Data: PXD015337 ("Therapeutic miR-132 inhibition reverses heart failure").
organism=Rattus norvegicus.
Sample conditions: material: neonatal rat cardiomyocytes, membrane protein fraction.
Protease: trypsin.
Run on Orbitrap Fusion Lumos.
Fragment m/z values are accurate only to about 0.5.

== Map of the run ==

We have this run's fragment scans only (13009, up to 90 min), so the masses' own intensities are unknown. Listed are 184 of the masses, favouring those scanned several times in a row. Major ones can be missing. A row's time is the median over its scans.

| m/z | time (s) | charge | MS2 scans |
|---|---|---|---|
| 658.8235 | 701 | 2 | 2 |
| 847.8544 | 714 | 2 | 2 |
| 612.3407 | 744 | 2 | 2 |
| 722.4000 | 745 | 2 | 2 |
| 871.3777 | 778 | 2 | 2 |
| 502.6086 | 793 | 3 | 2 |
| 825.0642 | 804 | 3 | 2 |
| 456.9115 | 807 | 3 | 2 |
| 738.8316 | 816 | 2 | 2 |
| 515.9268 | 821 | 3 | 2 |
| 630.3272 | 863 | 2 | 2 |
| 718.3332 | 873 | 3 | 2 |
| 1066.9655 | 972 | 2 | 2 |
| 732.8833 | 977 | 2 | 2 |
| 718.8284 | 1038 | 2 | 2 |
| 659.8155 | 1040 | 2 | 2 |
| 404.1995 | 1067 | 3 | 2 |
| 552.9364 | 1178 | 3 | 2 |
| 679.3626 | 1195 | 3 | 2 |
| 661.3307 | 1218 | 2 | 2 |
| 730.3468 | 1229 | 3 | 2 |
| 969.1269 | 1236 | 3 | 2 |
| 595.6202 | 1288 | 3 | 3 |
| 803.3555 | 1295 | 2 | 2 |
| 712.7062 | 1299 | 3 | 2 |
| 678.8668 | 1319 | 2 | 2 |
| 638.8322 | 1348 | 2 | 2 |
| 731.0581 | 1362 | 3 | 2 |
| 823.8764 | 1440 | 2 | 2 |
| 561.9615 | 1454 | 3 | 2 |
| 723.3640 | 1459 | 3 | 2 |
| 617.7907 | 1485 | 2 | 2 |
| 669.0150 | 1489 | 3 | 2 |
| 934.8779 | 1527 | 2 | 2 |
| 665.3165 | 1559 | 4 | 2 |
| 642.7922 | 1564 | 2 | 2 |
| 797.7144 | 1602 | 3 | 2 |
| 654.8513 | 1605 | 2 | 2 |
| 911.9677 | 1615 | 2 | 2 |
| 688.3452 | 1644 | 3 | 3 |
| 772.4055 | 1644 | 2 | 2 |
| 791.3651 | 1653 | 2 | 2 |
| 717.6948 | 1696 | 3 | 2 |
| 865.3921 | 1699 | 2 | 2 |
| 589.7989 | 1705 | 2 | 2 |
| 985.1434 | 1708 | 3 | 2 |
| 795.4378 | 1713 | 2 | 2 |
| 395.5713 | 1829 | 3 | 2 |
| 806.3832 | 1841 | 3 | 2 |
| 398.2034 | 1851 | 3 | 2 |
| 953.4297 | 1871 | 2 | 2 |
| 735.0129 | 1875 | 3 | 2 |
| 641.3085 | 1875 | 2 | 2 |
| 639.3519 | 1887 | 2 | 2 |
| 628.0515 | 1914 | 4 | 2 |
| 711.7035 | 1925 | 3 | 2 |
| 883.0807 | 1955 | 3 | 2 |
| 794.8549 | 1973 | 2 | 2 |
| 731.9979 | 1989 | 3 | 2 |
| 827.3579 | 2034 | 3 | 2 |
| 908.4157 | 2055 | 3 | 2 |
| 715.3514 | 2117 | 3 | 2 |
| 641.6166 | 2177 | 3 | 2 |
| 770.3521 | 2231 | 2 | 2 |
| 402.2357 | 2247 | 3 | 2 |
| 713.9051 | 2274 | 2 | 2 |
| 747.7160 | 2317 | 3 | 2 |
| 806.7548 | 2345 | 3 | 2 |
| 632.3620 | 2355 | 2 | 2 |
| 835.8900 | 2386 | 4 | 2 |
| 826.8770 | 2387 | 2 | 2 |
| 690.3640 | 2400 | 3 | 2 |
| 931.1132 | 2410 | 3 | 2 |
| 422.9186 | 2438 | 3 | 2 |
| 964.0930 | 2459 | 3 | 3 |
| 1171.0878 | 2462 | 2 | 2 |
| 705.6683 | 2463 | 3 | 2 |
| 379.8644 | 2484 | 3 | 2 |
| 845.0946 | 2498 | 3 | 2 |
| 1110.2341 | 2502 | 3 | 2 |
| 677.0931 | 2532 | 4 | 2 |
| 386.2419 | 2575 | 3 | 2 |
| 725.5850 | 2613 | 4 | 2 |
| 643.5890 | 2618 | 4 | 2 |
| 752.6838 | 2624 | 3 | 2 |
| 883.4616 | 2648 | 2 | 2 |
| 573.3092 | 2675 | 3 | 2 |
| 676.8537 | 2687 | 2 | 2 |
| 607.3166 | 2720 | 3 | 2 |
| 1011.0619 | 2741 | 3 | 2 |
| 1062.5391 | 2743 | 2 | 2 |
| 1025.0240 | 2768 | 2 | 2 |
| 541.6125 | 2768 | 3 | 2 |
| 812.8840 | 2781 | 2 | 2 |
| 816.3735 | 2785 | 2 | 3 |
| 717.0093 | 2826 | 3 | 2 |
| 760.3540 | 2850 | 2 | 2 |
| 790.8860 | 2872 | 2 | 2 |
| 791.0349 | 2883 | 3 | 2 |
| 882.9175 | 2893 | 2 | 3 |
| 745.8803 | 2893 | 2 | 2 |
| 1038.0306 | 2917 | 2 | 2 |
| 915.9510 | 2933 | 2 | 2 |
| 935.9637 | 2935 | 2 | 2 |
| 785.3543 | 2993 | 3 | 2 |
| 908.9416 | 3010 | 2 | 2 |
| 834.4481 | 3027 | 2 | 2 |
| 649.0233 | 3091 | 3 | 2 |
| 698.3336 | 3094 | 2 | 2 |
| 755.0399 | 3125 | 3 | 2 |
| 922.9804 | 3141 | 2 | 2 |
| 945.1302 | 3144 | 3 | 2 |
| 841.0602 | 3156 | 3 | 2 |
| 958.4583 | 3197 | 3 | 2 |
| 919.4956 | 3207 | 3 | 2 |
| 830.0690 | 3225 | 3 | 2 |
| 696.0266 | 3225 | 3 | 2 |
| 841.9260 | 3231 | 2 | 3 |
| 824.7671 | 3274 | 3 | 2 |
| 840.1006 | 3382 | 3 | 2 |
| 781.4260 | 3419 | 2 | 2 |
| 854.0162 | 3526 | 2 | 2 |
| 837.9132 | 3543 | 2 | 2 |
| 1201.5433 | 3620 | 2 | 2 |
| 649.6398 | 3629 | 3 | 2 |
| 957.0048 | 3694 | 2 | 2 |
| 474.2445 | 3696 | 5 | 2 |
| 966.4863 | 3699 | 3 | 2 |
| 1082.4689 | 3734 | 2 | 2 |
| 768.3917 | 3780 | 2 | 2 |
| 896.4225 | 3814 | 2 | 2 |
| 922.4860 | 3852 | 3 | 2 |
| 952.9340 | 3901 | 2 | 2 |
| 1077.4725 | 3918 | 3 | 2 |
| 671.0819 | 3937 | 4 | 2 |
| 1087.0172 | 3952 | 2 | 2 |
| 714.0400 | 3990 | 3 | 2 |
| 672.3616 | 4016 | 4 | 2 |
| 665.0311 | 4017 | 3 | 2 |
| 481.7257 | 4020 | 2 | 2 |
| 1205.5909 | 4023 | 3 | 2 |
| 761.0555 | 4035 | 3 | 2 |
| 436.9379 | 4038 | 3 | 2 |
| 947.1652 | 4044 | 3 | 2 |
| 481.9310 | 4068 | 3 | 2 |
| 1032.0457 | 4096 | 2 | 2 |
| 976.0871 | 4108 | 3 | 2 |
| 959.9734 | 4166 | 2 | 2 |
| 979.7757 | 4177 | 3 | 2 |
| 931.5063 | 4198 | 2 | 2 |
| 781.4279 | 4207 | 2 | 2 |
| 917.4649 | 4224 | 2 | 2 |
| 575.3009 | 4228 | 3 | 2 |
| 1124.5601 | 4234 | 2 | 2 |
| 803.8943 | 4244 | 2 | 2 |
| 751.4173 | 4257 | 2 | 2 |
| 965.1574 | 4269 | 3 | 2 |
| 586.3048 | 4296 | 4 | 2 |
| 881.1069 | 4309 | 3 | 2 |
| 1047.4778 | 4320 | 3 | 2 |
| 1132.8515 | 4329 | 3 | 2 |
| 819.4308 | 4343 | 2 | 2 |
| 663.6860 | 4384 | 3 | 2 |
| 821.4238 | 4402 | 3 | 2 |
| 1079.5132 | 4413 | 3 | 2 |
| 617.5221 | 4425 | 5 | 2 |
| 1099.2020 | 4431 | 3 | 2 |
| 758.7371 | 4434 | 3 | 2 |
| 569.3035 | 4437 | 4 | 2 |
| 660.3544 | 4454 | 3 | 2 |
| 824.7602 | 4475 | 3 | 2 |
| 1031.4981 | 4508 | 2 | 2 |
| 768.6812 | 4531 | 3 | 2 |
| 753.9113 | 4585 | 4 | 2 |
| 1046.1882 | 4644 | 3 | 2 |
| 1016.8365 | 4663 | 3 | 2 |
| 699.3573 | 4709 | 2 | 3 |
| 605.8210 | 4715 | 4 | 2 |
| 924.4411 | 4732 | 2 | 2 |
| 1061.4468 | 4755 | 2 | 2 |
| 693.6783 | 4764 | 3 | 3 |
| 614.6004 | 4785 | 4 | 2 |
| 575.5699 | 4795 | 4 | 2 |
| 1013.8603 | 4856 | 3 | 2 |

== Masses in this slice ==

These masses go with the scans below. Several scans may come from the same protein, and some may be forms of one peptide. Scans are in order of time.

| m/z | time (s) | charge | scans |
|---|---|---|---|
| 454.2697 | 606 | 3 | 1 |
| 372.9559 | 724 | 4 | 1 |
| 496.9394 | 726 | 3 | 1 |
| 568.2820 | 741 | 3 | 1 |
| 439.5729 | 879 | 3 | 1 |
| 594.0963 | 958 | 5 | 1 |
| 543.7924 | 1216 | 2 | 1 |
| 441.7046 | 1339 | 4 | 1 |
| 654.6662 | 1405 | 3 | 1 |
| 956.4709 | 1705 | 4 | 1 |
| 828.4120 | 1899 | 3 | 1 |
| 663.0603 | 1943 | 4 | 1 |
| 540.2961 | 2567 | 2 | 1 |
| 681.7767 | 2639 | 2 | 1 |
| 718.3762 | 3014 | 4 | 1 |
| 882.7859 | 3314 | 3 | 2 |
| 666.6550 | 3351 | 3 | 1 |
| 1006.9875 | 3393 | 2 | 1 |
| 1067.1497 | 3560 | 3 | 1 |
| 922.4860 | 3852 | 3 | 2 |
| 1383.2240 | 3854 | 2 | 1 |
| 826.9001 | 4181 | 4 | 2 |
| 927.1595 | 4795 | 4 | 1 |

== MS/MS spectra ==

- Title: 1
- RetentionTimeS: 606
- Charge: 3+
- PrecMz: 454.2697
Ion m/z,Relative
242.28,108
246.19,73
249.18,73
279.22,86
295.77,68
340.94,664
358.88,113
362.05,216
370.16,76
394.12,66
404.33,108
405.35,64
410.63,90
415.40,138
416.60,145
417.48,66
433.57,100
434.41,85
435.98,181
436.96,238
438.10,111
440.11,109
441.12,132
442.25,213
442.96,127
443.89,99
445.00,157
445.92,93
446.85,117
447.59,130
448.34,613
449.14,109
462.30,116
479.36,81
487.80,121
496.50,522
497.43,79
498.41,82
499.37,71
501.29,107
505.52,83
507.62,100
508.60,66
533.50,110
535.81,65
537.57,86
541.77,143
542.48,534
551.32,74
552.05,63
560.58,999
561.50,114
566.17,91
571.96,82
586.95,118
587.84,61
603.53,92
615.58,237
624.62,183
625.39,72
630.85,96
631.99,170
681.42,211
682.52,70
Assigned peaks: 404.33 y3 +TKR; 533.50 y4 +E; 340.94 y5(2+) +F; 496.50 y8(2+) +PVD; 560.58 y9(2+) +K; 624.62 y10(2+) +K; 242.28 b2 +LK; 370.16 b3 +K; 681.42 b6 +PVD; 479.36 b8(2+) +FE; 682.52 b6+i
Top hit: LKKPVDFETKR (confidence 99%)
From: Cadherin 11 (Cdh11, F1MAH6)

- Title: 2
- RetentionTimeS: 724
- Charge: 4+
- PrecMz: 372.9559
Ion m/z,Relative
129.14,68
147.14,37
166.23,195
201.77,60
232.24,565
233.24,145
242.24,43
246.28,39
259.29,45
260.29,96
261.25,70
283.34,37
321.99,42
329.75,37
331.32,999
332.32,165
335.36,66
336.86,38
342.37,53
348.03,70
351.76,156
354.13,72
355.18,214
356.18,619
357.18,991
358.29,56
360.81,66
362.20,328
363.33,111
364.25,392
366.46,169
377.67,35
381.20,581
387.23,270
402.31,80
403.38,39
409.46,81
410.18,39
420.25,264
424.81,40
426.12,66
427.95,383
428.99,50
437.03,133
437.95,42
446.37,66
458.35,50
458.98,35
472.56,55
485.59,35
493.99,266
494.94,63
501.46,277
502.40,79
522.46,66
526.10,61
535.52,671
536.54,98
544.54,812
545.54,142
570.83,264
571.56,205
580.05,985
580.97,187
Assigned peaks: 232.24 y2 +GR; 331.32 y3 +V; 166.23 y3(2+); 402.31 y4 +A; 493.99 b9(2+); 544.54 b10(2+) +T; 580.05 b11(2+) +A; 570.83 b11-18(2+)
Top hit: GRQPPAHLETAVGR (confidence 95%)
From: Small ribosomal subunit protein mS31 (Mrps31, B0BN56)

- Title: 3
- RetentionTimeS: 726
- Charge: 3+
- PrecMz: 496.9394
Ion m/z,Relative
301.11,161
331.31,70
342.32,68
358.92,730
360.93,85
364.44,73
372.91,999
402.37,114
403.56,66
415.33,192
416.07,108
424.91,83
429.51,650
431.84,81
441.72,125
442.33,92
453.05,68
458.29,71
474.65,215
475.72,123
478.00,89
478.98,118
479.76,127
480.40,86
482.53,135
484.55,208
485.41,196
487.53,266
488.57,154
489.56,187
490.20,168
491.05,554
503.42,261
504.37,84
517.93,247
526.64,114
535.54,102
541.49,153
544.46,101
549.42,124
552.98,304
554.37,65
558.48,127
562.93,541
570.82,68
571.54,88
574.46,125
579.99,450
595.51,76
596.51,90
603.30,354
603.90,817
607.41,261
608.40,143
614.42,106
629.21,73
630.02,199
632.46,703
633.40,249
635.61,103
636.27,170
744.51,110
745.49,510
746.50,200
Same neutral mass as scan 2, in a different charge state and at about the same time. The peaks in common include scan 2's b10(2+), b11(2+), y3 and y4.
Assigned peaks: 331.31 y3 +VGR; 402.37 y4 +A; 503.42 y5 +T; 632.46 y6 +E; 745.49 y7 +L; 574.46 y11(2+); 342.32 b3 +GRQ; 607.41 b6 +PPA; 744.51 b7 +H; 372.91 b7(2+); 429.51 b8(2+) +L; 544.46 b10(2+) +ET; 579.99 b11(2+) +A; 491.05 p-18(3+); 504.37 y5+i; 633.40 y6+i; 746.50 y7+i
Top hit: GRQPPAHLETAVGR (confidence 99%)
From: Small ribosomal subunit protein mS31 (Mrps31, B0BN56)

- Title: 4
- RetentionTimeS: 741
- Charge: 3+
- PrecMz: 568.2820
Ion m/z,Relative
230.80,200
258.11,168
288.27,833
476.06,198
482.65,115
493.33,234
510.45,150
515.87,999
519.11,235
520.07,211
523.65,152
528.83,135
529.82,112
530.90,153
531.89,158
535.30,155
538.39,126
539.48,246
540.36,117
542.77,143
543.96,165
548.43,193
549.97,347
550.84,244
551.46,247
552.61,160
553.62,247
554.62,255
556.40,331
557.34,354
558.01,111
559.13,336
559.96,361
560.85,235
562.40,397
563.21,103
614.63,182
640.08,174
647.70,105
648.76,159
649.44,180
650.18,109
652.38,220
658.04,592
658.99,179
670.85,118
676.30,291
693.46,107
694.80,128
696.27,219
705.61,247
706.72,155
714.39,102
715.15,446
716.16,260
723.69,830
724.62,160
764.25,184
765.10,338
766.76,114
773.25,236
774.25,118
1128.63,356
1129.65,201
Assigned peaks: 230.80 y3(2+) +RER; 288.27 y4(2+) +D; 528.83 y8(2+); 614.63 y10(2+) +GN; 658.04 y11(2+) +S; 723.69 y12(2+) +M; 773.25 y13(2+) +V; 515.87 y13(3+); 539.48 y14(3+) +A; 258.11 b3 +SAV; 476.06 b5 +MS; 1128.63 b11; 765.10 b14(2+) +DRE; 562.40 p-18(3+); 1129.65 b11+i
Top hit: SAVMSGNRPLDDRER (confidence 99%)
From: Similar to human chromosome 1 open reading frame 198 (C19h1orf198, D3ZY47)

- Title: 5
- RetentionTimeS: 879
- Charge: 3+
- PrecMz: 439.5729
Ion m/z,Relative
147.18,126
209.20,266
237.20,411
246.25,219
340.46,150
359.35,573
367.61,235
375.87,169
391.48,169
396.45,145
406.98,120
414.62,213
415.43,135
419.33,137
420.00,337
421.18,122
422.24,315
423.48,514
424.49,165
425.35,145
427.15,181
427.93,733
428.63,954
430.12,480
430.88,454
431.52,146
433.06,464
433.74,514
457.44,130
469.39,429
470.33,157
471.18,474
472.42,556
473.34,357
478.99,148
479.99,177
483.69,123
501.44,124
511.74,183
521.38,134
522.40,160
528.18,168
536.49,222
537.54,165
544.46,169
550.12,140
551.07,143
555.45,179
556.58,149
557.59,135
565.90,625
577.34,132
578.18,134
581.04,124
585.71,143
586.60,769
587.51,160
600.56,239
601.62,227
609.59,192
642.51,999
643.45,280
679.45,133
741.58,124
Assigned peaks: 147.18 y1 +K; 246.25 y2 +V; 359.35 y3 +I; 472.42 y4 +L; 600.56 y5 +Q; 544.46 y9(2+); 423.48 b7(2+); 536.49 b9(2+) +LI; 479.99 y8(2+) or b8(2+); 433.74 p-18(3+)
Top hit: TKEEDNQLIVK (confidence 99%)
From: CD82 antigen (Cd82, O70352)

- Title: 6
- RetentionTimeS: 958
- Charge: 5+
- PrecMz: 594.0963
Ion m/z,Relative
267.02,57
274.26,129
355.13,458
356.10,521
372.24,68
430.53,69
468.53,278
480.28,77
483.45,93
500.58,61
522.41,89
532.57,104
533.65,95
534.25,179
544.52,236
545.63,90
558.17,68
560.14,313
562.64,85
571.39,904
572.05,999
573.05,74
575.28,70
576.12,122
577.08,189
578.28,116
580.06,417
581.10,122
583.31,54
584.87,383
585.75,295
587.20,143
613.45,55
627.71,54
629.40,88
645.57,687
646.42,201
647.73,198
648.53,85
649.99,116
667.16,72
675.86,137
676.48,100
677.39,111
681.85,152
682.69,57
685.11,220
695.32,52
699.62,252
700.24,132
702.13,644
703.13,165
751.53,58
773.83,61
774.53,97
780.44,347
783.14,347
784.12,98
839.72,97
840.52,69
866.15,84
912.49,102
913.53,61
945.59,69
Assigned peaks: 544.52 y9(2+); 580.06 y10(2+) +A; 645.57 y11(2+) +M; 702.13 y12(2+) +I; 751.53 y13(2+) +V; 780.44 y22(3+); 372.24 b4; 629.40 b6 +QE; 685.11 b14(2+); 783.14 b16(2+) +PV; 839.72 b17(2+) +I; 355.13 b4-17; 675.86 b14-18(2+); 562.64 b11(2+) or y15(3+)
Top hit: ATAQQEPDGKPASSPVIMASQTTHKEEK (confidence 90%)
From: Coatomer subunit beta' (Copb2, O35142)

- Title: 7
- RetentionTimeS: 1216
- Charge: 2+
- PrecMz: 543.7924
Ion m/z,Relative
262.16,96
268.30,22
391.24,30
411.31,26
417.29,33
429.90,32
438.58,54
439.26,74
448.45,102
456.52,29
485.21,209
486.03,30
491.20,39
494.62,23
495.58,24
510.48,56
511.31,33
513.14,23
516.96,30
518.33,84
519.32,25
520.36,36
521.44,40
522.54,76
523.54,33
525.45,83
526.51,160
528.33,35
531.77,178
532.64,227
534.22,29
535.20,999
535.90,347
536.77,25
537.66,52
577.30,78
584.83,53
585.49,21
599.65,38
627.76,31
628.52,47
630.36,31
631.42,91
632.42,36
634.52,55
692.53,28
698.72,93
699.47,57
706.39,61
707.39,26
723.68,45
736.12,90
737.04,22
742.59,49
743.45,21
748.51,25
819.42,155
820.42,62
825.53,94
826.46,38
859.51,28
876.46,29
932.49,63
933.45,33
Assigned peaks: 262.16 y2 +SR; 391.24 y3 +E; 520.36 y4 +E; 577.30 y5 +G; 411.31 b4; 510.48 b5 +V; 825.53 b8 +GEE; 535.20 p-18(2+); 826.46 b8+i
Top hit: LLPSVGEESR (confidence 90%)
From: MORC family CW-type zinc finger 4 (Morc4, A0ABK0LBQ1)

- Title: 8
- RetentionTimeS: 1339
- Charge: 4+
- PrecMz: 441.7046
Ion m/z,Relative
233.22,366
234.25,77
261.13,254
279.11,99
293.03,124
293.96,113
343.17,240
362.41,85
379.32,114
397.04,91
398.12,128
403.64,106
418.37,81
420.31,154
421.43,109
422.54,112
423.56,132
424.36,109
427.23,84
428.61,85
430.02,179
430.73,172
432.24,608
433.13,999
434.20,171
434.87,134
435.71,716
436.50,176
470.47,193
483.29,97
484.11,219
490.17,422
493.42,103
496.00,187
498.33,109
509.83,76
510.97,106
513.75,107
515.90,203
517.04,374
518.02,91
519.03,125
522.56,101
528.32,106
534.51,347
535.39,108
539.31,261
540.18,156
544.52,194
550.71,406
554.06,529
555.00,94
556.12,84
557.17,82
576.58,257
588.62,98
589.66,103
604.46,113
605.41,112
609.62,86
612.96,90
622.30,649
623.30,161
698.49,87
Assigned peaks: 261.13 b2 +IM[+15.9949]; 433.13 b7(2+); 233.22 a2; 622.30 b5 or y11(2+)
Top hit: IM[+15.9949]IM[+15.9949]TDQDQDGSHIK (confidence 45%); alternatively GQFTTDFDFSVPGSMK (confidence 5%)
From: DNA topoisomerase 2-alpha (Top2a, P41516), if the peptide is right

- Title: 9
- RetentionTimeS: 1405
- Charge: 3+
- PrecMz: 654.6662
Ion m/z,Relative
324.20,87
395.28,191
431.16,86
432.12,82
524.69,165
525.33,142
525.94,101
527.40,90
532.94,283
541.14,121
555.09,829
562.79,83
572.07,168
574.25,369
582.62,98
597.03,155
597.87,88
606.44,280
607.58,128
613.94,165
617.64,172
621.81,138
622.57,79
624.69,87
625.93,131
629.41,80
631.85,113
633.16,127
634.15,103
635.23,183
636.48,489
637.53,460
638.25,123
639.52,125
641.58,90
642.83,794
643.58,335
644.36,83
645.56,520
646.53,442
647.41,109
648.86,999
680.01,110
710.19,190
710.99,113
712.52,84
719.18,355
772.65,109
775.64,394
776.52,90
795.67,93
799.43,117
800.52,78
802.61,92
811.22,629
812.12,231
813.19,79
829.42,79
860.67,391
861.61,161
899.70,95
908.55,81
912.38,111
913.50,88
Assigned peaks: 712.52 y6; 799.43 y7 +S; 532.94 y9(2+) +KH; 719.18 y12(2+) +QED; 775.64 y13(2+) +L; 811.22 y14(2+) +A; 860.67 y15(2+) +V; 574.25 y15(3+); 625.93 b11(2+); 324.20 b3-18; 395.28 b4-18; 582.62 b10(2+) or b15(3+); 648.86 p-18(3+); 800.52 y7+i
Top hit: ELVALQEDKHSYETTAK (confidence 99%)
From: Sarcolemmal membrane-associated protein (Slmap, P0C219)

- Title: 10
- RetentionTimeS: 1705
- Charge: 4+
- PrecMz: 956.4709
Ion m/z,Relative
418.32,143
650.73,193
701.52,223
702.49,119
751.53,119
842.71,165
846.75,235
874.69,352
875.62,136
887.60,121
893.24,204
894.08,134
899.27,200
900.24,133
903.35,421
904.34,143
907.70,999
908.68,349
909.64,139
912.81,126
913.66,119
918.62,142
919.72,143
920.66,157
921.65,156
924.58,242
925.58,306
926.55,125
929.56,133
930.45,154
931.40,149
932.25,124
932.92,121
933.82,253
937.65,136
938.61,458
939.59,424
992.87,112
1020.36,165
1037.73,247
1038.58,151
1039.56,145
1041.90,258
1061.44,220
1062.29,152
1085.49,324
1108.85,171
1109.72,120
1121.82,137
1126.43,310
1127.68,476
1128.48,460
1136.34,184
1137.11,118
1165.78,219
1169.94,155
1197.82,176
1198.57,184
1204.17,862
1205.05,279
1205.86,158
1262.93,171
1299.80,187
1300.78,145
Assigned peaks: 418.32 y4; 701.52 y7 +PSV; 1299.80 y13; 1020.36 y20(2+); 1126.43 y22(2+) +PD; 1169.94 y23(2+) +S; 937.65 y28(3+); 1037.73 y30(3+) +HY; 1061.44 y31(3+) +A; 1127.68 y34(3+) +GAA; 1262.93 b25(2+); 874.69 b26(3+) +P; 702.49 y7+i; 1300.78 y13+i
Top hit: TIDLGAAAHYTGDKASPDQNASTHTPQSSAKPSVPSSK (confidence 90%)
From: Clathrin interactor 1 (Clint1, A0A0G2JW94)

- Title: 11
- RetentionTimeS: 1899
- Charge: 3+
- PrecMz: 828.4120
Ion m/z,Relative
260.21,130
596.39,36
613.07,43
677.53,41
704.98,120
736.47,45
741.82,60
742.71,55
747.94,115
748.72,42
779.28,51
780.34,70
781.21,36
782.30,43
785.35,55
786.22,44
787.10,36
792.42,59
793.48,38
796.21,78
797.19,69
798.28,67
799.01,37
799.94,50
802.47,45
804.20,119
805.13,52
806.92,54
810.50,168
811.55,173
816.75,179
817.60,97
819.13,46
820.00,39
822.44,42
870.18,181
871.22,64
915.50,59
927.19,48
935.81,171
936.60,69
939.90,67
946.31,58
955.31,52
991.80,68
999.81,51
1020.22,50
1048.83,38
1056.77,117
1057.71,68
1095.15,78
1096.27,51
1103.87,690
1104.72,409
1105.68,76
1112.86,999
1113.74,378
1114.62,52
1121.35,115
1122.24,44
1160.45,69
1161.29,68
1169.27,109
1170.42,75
Assigned peaks: 260.21 y2 +LK; 677.53 y11(2+); 870.18 y15(2+); 935.81 y16(2+) +M; 1056.77 y18(2+) +NQ; 704.98 y18(3+); 1121.35 y19(2+) +E; 747.94 y19(3+); 802.47 b7; 1112.86 b19(2+); 1169.27 b20(2+) +L; 810.50 b14-18(2+); 1103.87 b19-18(2+) or b19-17(2+)
Top hit: ELENQMGSLKEQHLRDEADLK (confidence 99%)
From: Sarcolemmal membrane-associated protein (Slmap, P0C219)

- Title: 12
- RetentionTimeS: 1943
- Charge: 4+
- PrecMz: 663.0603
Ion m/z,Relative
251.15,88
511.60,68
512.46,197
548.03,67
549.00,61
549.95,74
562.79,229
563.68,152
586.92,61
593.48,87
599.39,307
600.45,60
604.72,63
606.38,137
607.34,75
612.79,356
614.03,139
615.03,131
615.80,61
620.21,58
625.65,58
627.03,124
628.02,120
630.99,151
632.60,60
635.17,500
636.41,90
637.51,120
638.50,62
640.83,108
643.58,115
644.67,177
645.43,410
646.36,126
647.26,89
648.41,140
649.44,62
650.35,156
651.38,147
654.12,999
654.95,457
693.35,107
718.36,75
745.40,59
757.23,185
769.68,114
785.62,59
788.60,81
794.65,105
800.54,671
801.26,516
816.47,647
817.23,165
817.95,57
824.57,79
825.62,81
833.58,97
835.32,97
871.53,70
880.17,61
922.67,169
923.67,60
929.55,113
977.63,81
Assigned peaks: 606.38 y5; 693.35 y6 +S; 769.68 y13(2+); 833.58 y14(2+) +Q; 800.54 y20(3+); 251.15 b2 +LH; 757.23 b6; 871.53 b7 +N; 922.67 b15(2+); 835.32 b21(3+); 824.57 y14-18(2+)
Top hit: LHMDMENLQEEKDTEISSTRDK (confidence 95%)
From: Sarcolemmal membrane-associated protein (Slmap, P0C219)

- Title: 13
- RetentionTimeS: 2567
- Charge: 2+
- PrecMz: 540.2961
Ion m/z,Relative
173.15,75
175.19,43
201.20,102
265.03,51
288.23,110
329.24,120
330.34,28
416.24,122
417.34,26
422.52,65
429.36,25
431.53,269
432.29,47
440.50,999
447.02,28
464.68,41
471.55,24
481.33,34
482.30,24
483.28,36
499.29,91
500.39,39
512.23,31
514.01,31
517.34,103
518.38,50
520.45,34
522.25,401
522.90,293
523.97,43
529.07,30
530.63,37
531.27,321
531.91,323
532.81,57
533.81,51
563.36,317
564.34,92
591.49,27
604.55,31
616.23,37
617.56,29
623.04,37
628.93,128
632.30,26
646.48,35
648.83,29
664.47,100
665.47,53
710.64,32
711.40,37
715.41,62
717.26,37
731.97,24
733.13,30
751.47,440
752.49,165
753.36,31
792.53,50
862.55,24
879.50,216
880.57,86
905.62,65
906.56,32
Assigned peaks: 175.19 y1 +R; 288.23 y2 +L; 563.36 y4 +FQ; 664.47 y5 +T; 751.47 y6 +S; 879.50 y7 +Q; 440.50 y7(2+); 201.20 b2 +SL; 329.24 b3 +Q; 517.34 b5 +ST; 792.53 b7 +FQ; 905.62 b8 +L; 862.55 y7-17; 431.53 y7-18(2+); 499.29 b5-18; 173.15 a2; 416.24 b4 or y3; 531.27 p-18(2+); 564.34 y4+i; 665.47 y5+i; 752.49 y6+i; 880.57 y7+i; 906.56 b8+i
Top hit: SLQSTFQLR (confidence 99%)
From: Sarcolemmal membrane-associated protein (Slmap, P0C219)

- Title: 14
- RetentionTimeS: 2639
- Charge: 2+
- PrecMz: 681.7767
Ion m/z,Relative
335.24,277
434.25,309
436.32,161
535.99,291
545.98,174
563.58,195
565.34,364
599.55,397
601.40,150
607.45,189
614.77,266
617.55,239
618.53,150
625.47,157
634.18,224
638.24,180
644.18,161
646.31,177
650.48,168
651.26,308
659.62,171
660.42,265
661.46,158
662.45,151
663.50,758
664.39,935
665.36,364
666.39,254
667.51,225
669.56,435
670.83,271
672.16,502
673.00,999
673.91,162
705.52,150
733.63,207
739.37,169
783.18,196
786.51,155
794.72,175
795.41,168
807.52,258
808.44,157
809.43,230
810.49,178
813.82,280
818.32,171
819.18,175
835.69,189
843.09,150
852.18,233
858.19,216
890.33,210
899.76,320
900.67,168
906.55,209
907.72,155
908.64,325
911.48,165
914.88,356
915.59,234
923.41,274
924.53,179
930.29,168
Assigned peaks: 335.24 y2 +C[+57.0215]R; 434.25 y3 +V; 565.34 y4 +M; 809.43 y6 +ED; 923.41 y7 +N; 617.55 y9(2+) +YF; 673.00 p-18(2+); 924.53 y7+i
Top hit: EYFNEDMVC[+57.0215]R (confidence 99%)
From: Prolyl 3-hydroxylase 2 (P3h2, Q4KLM6)

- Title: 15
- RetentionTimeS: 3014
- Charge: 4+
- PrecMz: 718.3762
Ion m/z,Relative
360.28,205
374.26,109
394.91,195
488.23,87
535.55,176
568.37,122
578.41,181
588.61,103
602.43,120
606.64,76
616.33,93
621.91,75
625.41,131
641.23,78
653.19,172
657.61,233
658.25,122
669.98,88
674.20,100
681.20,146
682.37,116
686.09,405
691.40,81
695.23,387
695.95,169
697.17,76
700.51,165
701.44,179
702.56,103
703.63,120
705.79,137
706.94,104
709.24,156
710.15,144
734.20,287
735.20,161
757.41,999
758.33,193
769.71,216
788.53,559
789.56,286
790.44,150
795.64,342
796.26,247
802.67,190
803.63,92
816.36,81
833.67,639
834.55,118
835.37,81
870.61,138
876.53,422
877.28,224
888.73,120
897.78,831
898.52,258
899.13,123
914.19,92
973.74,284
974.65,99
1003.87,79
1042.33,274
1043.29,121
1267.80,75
Assigned peaks: 578.41 y6; 691.40 y7 +I; 788.53 y8 +P; 394.91 y8(2+); 641.23 y13(2+); 705.79 y15(2+) +GA; 734.20 y16(2+) +G; 802.67 y17(2+) +H; 535.55 y17(3+); 606.64 y19(3+) +NV; 757.41 y23(3+); 876.53 y26(3+) +EID; 374.26 b3 +MLE; 602.43 b5 +ID; 1267.80 b11; 888.73 b17(2+); 973.74 b19(2+) +LG; 1042.33 b20(2+) +H; 695.23 b20(3+); 795.64 b15(2+) or y24(3+); 789.56 y8+i
Top hit: MLEIDPQKVNVHGGAVSLGHPIGMSGAR (confidence 99%)
From: Acetyl-CoA acetyltransferase, mitochondrial (Acat1, P17764)

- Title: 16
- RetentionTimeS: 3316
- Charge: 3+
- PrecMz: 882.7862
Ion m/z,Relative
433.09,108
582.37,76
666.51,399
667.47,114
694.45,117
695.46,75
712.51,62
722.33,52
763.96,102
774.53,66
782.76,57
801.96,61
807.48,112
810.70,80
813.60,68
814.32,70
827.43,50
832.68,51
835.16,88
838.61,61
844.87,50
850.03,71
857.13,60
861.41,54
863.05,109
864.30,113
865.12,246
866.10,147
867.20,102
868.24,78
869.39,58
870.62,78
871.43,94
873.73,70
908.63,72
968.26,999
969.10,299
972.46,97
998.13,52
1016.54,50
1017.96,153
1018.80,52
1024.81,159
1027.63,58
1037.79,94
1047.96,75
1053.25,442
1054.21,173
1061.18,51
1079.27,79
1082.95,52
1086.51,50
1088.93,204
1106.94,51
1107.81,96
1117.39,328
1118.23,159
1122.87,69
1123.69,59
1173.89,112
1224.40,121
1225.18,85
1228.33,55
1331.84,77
Assigned peaks: 863.05 y16(2+); 968.26 y18(2+) +PI; 1024.81 y19(2+) +L; 1053.25 y20(2+) +G; 1088.93 y21(2+) +A; 1117.39 y22(2+) +G; 1173.89 y23(2+) +L; 1224.40 y24(2+) +T; 712.51 b8; 582.37 b7-17; 694.45 b8-18
Top hit: QATLGAGLPIATPC[+57.0215]TTVNKVC[+57.0215]ASGMK (confidence 90%)
From: Acetyl-CoA acetyltransferase, mitochondrial (Acat1, P17764)

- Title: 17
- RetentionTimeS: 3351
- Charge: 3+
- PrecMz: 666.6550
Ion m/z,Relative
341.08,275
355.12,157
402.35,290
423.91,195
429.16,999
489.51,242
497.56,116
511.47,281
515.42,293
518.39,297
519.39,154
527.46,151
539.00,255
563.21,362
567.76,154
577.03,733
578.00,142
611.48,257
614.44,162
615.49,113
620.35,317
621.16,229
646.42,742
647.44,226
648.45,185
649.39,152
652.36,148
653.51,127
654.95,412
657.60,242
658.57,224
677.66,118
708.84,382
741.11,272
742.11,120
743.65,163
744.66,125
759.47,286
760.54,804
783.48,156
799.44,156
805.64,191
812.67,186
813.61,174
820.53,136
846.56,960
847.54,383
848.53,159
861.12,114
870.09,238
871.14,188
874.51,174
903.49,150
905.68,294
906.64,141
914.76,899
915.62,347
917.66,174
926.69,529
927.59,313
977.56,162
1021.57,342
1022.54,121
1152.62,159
Assigned peaks: 518.39 y4; 646.42 y5 +Q; 846.56 y7 +SL; 423.91 y7(2+); 977.56 y8 +M; 489.51 y8(2+); 563.21 y9(2+) +F; 914.76 y15(2+); 874.51 b8; 1021.57 b9 +F; 511.47 b9(2+); 1152.62 b10 +M; 577.03 b10(2+); 741.11 b13(2+) +SLQ; 805.64 b14(2+) +E; 870.09 b15(2+) +E; 926.69 b16(2+) +L; 861.12 b15-18(2+); 917.66 b16-18(2+); 515.42 a5; 611.48 b11-18(2+) or y10-18(2+); 620.35 y10(2+) or b11(2+); 759.47 y6 or b7; 647.44 y5+i; 847.54 y7+i; 1022.54 b9+i
Top hit: AVSERDTDFMSLQEELK (confidence 99%)
From: Sarcolemmal membrane-associated protein (Slmap, P0C219)

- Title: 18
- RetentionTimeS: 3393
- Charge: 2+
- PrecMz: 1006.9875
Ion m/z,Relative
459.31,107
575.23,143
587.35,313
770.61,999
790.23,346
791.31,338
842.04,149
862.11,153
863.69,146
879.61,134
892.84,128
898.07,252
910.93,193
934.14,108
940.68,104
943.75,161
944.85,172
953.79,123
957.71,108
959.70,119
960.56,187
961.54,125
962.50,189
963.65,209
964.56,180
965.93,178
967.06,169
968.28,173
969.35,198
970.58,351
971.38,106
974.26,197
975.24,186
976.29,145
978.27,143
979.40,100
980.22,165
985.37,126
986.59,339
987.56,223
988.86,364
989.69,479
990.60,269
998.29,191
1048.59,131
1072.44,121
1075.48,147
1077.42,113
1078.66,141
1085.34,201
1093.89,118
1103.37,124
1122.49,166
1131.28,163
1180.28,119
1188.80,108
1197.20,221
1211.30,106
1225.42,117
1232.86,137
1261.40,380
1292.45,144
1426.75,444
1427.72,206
Assigned peaks: 587.35 y5; 986.59 y9; 770.61 y14(2+); 1426.75 b14; 998.29 p-18(2+); 987.56 y9+i; 1427.72 b14+i
Top hit: GTVTDFSGFDGRADAEVLR (confidence 90%)
From: Annexin A5 (Anxa5, P14668)

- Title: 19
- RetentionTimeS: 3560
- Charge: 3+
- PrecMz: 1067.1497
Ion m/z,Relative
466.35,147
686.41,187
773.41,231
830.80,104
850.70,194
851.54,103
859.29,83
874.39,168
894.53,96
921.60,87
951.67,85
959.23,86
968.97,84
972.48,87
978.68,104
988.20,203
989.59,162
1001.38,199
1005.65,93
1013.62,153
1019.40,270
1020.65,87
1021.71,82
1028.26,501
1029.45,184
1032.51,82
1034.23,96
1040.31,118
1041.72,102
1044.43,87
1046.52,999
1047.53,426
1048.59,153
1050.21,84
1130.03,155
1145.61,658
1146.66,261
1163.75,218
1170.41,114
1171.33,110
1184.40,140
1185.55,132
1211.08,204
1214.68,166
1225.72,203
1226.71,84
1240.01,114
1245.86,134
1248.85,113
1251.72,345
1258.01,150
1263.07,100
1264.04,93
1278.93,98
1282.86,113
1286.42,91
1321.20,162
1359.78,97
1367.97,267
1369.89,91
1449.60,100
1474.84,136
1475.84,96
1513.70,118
Assigned peaks: 466.35 y3 +YQR; 686.41 y5 +GY; 773.41 y6 +S; 874.39 y7 +T; 989.59 y8 +D; 1046.52 y9 +G; 1145.61 y10 +V; 1359.78 y12 +DV; 1474.84 y13 +D; 859.29 y15(2+) +LE; 988.20 y18(2+) +GSN; 1263.07 y22(2+); 1225.72 b10; 978.68 b17(2+); 1028.26 b18(2+) +V; 1163.75 b21(2+) +VGD; 1286.42 b24(2+) +TSG; 1367.97 b25(2+) +Y; 972.48 y8-17; 1047.53 y9+i; 1146.66 y10+i; 1226.71 b10+i; 1475.84 y13+i
Top hit: AIKQAYEEEYGSNLEDDVVGDTSGYYQR (confidence 99%)
From: Annexin A5 (Anxa5, P14668)

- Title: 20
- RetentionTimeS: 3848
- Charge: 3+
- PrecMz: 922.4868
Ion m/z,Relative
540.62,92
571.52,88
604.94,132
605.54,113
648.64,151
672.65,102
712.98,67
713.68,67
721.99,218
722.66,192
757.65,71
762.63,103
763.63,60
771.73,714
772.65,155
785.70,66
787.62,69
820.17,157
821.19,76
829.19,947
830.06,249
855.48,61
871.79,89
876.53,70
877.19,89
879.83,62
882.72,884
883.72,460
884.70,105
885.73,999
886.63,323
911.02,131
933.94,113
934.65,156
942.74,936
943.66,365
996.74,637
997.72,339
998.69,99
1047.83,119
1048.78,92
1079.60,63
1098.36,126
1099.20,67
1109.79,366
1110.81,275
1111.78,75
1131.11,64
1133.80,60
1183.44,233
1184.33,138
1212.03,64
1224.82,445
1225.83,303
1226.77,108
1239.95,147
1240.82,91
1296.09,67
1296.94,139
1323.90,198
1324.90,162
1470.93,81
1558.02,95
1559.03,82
Assigned peaks: 571.52 y5; 672.65 y6 +T; 785.70 y7 +L; 882.72 y8 +P; 996.74 y9 +N; 1109.79 y10 +I; 1224.82 y11 +D; 1323.90 y12 +V; 1470.93 y13 +F; 1558.02 y14 +S; 1079.60 b9; 540.62 b9(2+); 604.94 b10(2+) +E; 648.64 b11(2+) +S; 721.99 b12(2+) +F; 771.73 b13(2+) +V; 829.19 b14(2+) +D; 885.73 b15(2+) +I; 942.74 b16(2+) +N; 1047.83 b18(2+) +PL; 1098.36 b19(2+) +T; 1183.44 b21(2+) +GI; 1239.95 b22(2+) +I; 712.98 b12-18(2+); 762.63 b13-18(2+); 820.17 b14-18(2+); 876.53 b15-18(2+); 883.72 y8+i; 997.72 y9+i; 1110.81 y10+i; 1225.83 y11+i; 1324.90 y12+i; 1559.03 y14+i
Top hit: GMRPNKEEHESFVDINPLTGIILR (confidence 99%)
From: Lysosome membrane protein 2 (Scarb2, P27615)

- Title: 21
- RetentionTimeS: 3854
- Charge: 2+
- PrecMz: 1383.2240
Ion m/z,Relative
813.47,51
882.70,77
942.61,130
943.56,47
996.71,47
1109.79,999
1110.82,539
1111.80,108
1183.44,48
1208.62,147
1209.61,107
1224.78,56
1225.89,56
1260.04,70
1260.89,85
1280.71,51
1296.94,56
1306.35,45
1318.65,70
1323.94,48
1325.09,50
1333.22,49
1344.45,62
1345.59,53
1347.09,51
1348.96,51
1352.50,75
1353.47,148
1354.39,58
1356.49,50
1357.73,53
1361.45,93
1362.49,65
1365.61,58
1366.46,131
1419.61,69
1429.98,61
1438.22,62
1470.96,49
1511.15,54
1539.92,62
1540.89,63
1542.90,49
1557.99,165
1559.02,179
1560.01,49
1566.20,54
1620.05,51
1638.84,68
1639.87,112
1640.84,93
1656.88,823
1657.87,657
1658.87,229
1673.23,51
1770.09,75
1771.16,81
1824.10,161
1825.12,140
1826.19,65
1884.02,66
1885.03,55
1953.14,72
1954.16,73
The same neutral mass as scan 20, in a different charge state and at about the same time. Shared peaks include that scan's y8, y9, y10, y11, y12, y13 and y14.
Assigned peaks: 882.70 y8; 996.71 y9 +N; 1109.79 y10 +I; 1224.78 y11 +D; 1323.94 y12 +V; 1470.96 y13 +F; 1557.99 y14 +S; 1824.10 y16 +HE; 1953.14 y17 +E; 813.47 b7; 942.61 b8 +E; 1208.62 b10 +HE; 1656.88 b14; 1884.02 b16 +IN; 1539.92 y14-18; 1638.84 b14-18; 1639.87 b14-17; 943.56 b8+i; 1110.82 y10+i; 1209.61 b10+i; 1325.09 y12+i; 1559.02 y14+i; 1640.84 b14-17+i; 1657.87 b14+i; 1825.12 y16+i; 1885.03 b16+i; 1954.16 y17+i
Top hit: GMRPNKEEHESFVDINPLTGIILR (confidence 90%)
From: Lysosome membrane protein 2 (Scarb2, P27615)

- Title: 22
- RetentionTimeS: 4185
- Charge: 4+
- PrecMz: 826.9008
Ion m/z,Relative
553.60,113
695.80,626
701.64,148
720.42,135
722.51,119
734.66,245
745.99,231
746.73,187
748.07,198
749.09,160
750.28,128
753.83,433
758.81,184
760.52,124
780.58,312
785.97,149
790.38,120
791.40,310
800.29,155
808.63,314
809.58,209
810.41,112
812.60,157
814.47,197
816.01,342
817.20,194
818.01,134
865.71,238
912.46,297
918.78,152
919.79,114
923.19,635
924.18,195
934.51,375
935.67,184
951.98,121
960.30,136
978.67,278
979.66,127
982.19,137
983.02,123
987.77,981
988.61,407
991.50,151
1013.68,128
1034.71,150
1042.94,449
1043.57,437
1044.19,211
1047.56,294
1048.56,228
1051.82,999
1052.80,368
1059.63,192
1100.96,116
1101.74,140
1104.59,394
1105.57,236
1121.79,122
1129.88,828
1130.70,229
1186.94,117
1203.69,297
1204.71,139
Assigned peaks: 791.40 y21(3+); 934.51 b8; 753.83 b19(3+) or y20(3+); 1129.88 y20(2+) or b19(2+); 935.67 b8+i
Top hit: M[+15.9949]EERADGELHSRFLHSEAFQAVC[+57.0215]VATGIK (confidence 90%)
From: p53 and DNA damage regulated 1, isoform CRA_a (Pdrg1, A6KHT0)

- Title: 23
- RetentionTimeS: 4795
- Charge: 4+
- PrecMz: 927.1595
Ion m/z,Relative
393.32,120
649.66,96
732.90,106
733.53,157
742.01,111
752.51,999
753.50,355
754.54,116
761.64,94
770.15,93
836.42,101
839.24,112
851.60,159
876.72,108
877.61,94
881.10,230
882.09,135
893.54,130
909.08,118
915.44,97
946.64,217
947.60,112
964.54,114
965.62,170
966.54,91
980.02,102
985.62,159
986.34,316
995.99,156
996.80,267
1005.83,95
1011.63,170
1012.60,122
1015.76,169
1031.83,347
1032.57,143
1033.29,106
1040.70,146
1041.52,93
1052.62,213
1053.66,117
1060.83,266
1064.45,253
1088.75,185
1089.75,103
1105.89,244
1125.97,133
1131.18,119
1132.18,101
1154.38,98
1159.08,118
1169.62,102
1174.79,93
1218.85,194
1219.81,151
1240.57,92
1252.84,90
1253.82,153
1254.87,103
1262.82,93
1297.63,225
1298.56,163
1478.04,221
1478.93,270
Assigned peaks: 393.32 y3 +MSR; 752.51 y6 +PYV; 851.60 y7 +V; 965.62 y8 +N; 1052.62 y9 +S; 733.53 b7; 881.10 b16(2+); 946.64 b17(2+) +M; 995.99 b18(2+) +V; 1031.83 b19(2+) +A; 1088.75 b21(2+) +GG; 1154.38 b22(2+) +M; 1218.85 b23(2+) +E; 1478.04 b28(2+); 753.50 y6+i; 966.54 y8+i; 1053.66 y9+i
Top hit: AIMMASQSLMC[+57.0215]GHQDVMVAGGMESMSNVPYVMSR (confidence 90%)
From: Acetyl-CoA acetyltransferase, mitochondrial (Acat1, P17764)

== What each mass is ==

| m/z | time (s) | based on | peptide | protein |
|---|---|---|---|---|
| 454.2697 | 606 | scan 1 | LKKPVDFETKR | Cdh11 |
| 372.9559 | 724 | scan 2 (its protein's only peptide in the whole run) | GRQPPAHLETAVGR | Mrps31 (rests on one peptide) |
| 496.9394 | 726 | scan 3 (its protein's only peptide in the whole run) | GRQPPAHLETAVGR | Mrps31 (rests on one peptide) |
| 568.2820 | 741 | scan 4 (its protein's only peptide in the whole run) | SAVMSGNRPLDDRER | C19h1orf198 (rests on one peptide) |
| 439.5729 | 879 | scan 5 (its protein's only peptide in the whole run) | TKEEDNQLIVK | Cd82 (rests on one peptide) |
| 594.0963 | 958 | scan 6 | ATAQQEPDGKPASSPVIMASQTTHKEEK | Copb2 |
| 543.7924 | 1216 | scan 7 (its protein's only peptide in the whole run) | LLPSVGEESR | Morc4 (rests on one peptide) |
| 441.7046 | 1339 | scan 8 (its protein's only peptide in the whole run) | IM[+15.9949]IM[+15.9949]TDQDQDGSHIK (only a guess) | Top2a, if the peptide is right (rests on one peptide) |
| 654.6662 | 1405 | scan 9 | ELVALQEDKHSYETTAK | Slmap |
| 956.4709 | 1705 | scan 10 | TIDLGAAAHYTGDKASPDQNASTHTPQSSAKPSVPSSK | Clint1 |
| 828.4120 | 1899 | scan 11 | ELENQMGSLKEQHLRDEADLK | Slmap |
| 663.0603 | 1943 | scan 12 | LHMDMENLQEEKDTEISSTRDK | Slmap |
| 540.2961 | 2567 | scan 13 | SLQSTFQLR | Slmap |
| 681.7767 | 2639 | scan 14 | EYFNEDMVC[+57.0215]R | P3h2 |
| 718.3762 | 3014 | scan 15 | MLEIDPQKVNVHGGAVSLGHPIGMSGAR | Acat1 |
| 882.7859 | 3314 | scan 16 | QATLGAGLPIATPC[+57.0215]TTVNKVC[+57.0215]ASGMK | Acat1 |
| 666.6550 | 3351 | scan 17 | AVSERDTDFMSLQEELK | Slmap |
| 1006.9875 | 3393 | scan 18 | GTVTDFSGFDGRADAEVLR | Anxa5 |
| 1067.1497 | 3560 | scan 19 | AIKQAYEEEYGSNLEDDVVGDTSGYYQR | Anxa5 |
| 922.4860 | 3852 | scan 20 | GMRPNKEEHESFVDINPLTGIILR | Scarb2 |
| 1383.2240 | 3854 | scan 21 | GMRPNKEEHESFVDINPLTGIILR | Scarb2 |
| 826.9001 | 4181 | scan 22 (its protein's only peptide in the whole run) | M[+15.9949]EERADGELHSRFLHSEAFQAVC[+57.0215]VATGIK | Pdrg1 (rests on one peptide) |
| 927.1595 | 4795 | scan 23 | AIMMASQSLMC[+57.0215]GHQDVMVAGGMESMSNVPYVMSR | Acat1 |

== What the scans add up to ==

- Scans 9, 11, 12, 13 and 17: 5 peptides of Sarcolemmal membrane-associated protein (Slmap, P0C219). These scans cover residues 241-257, 583-604, 622-638, 660-668 and 747-767 of its 858 residues.
- Scans 15, 16 and 23: 3 peptides of Acetyl-CoA acetyltransferase, mitochondrial (Acat1, P17764). These scans cover residues 103-162 and 363-390 of its 424 residues.
- Scans 18 and 19: 2 peptides of Annexin A5 (Anxa5, P14668). These scans cover residues 5-23 and 122-149 of its 319 residues.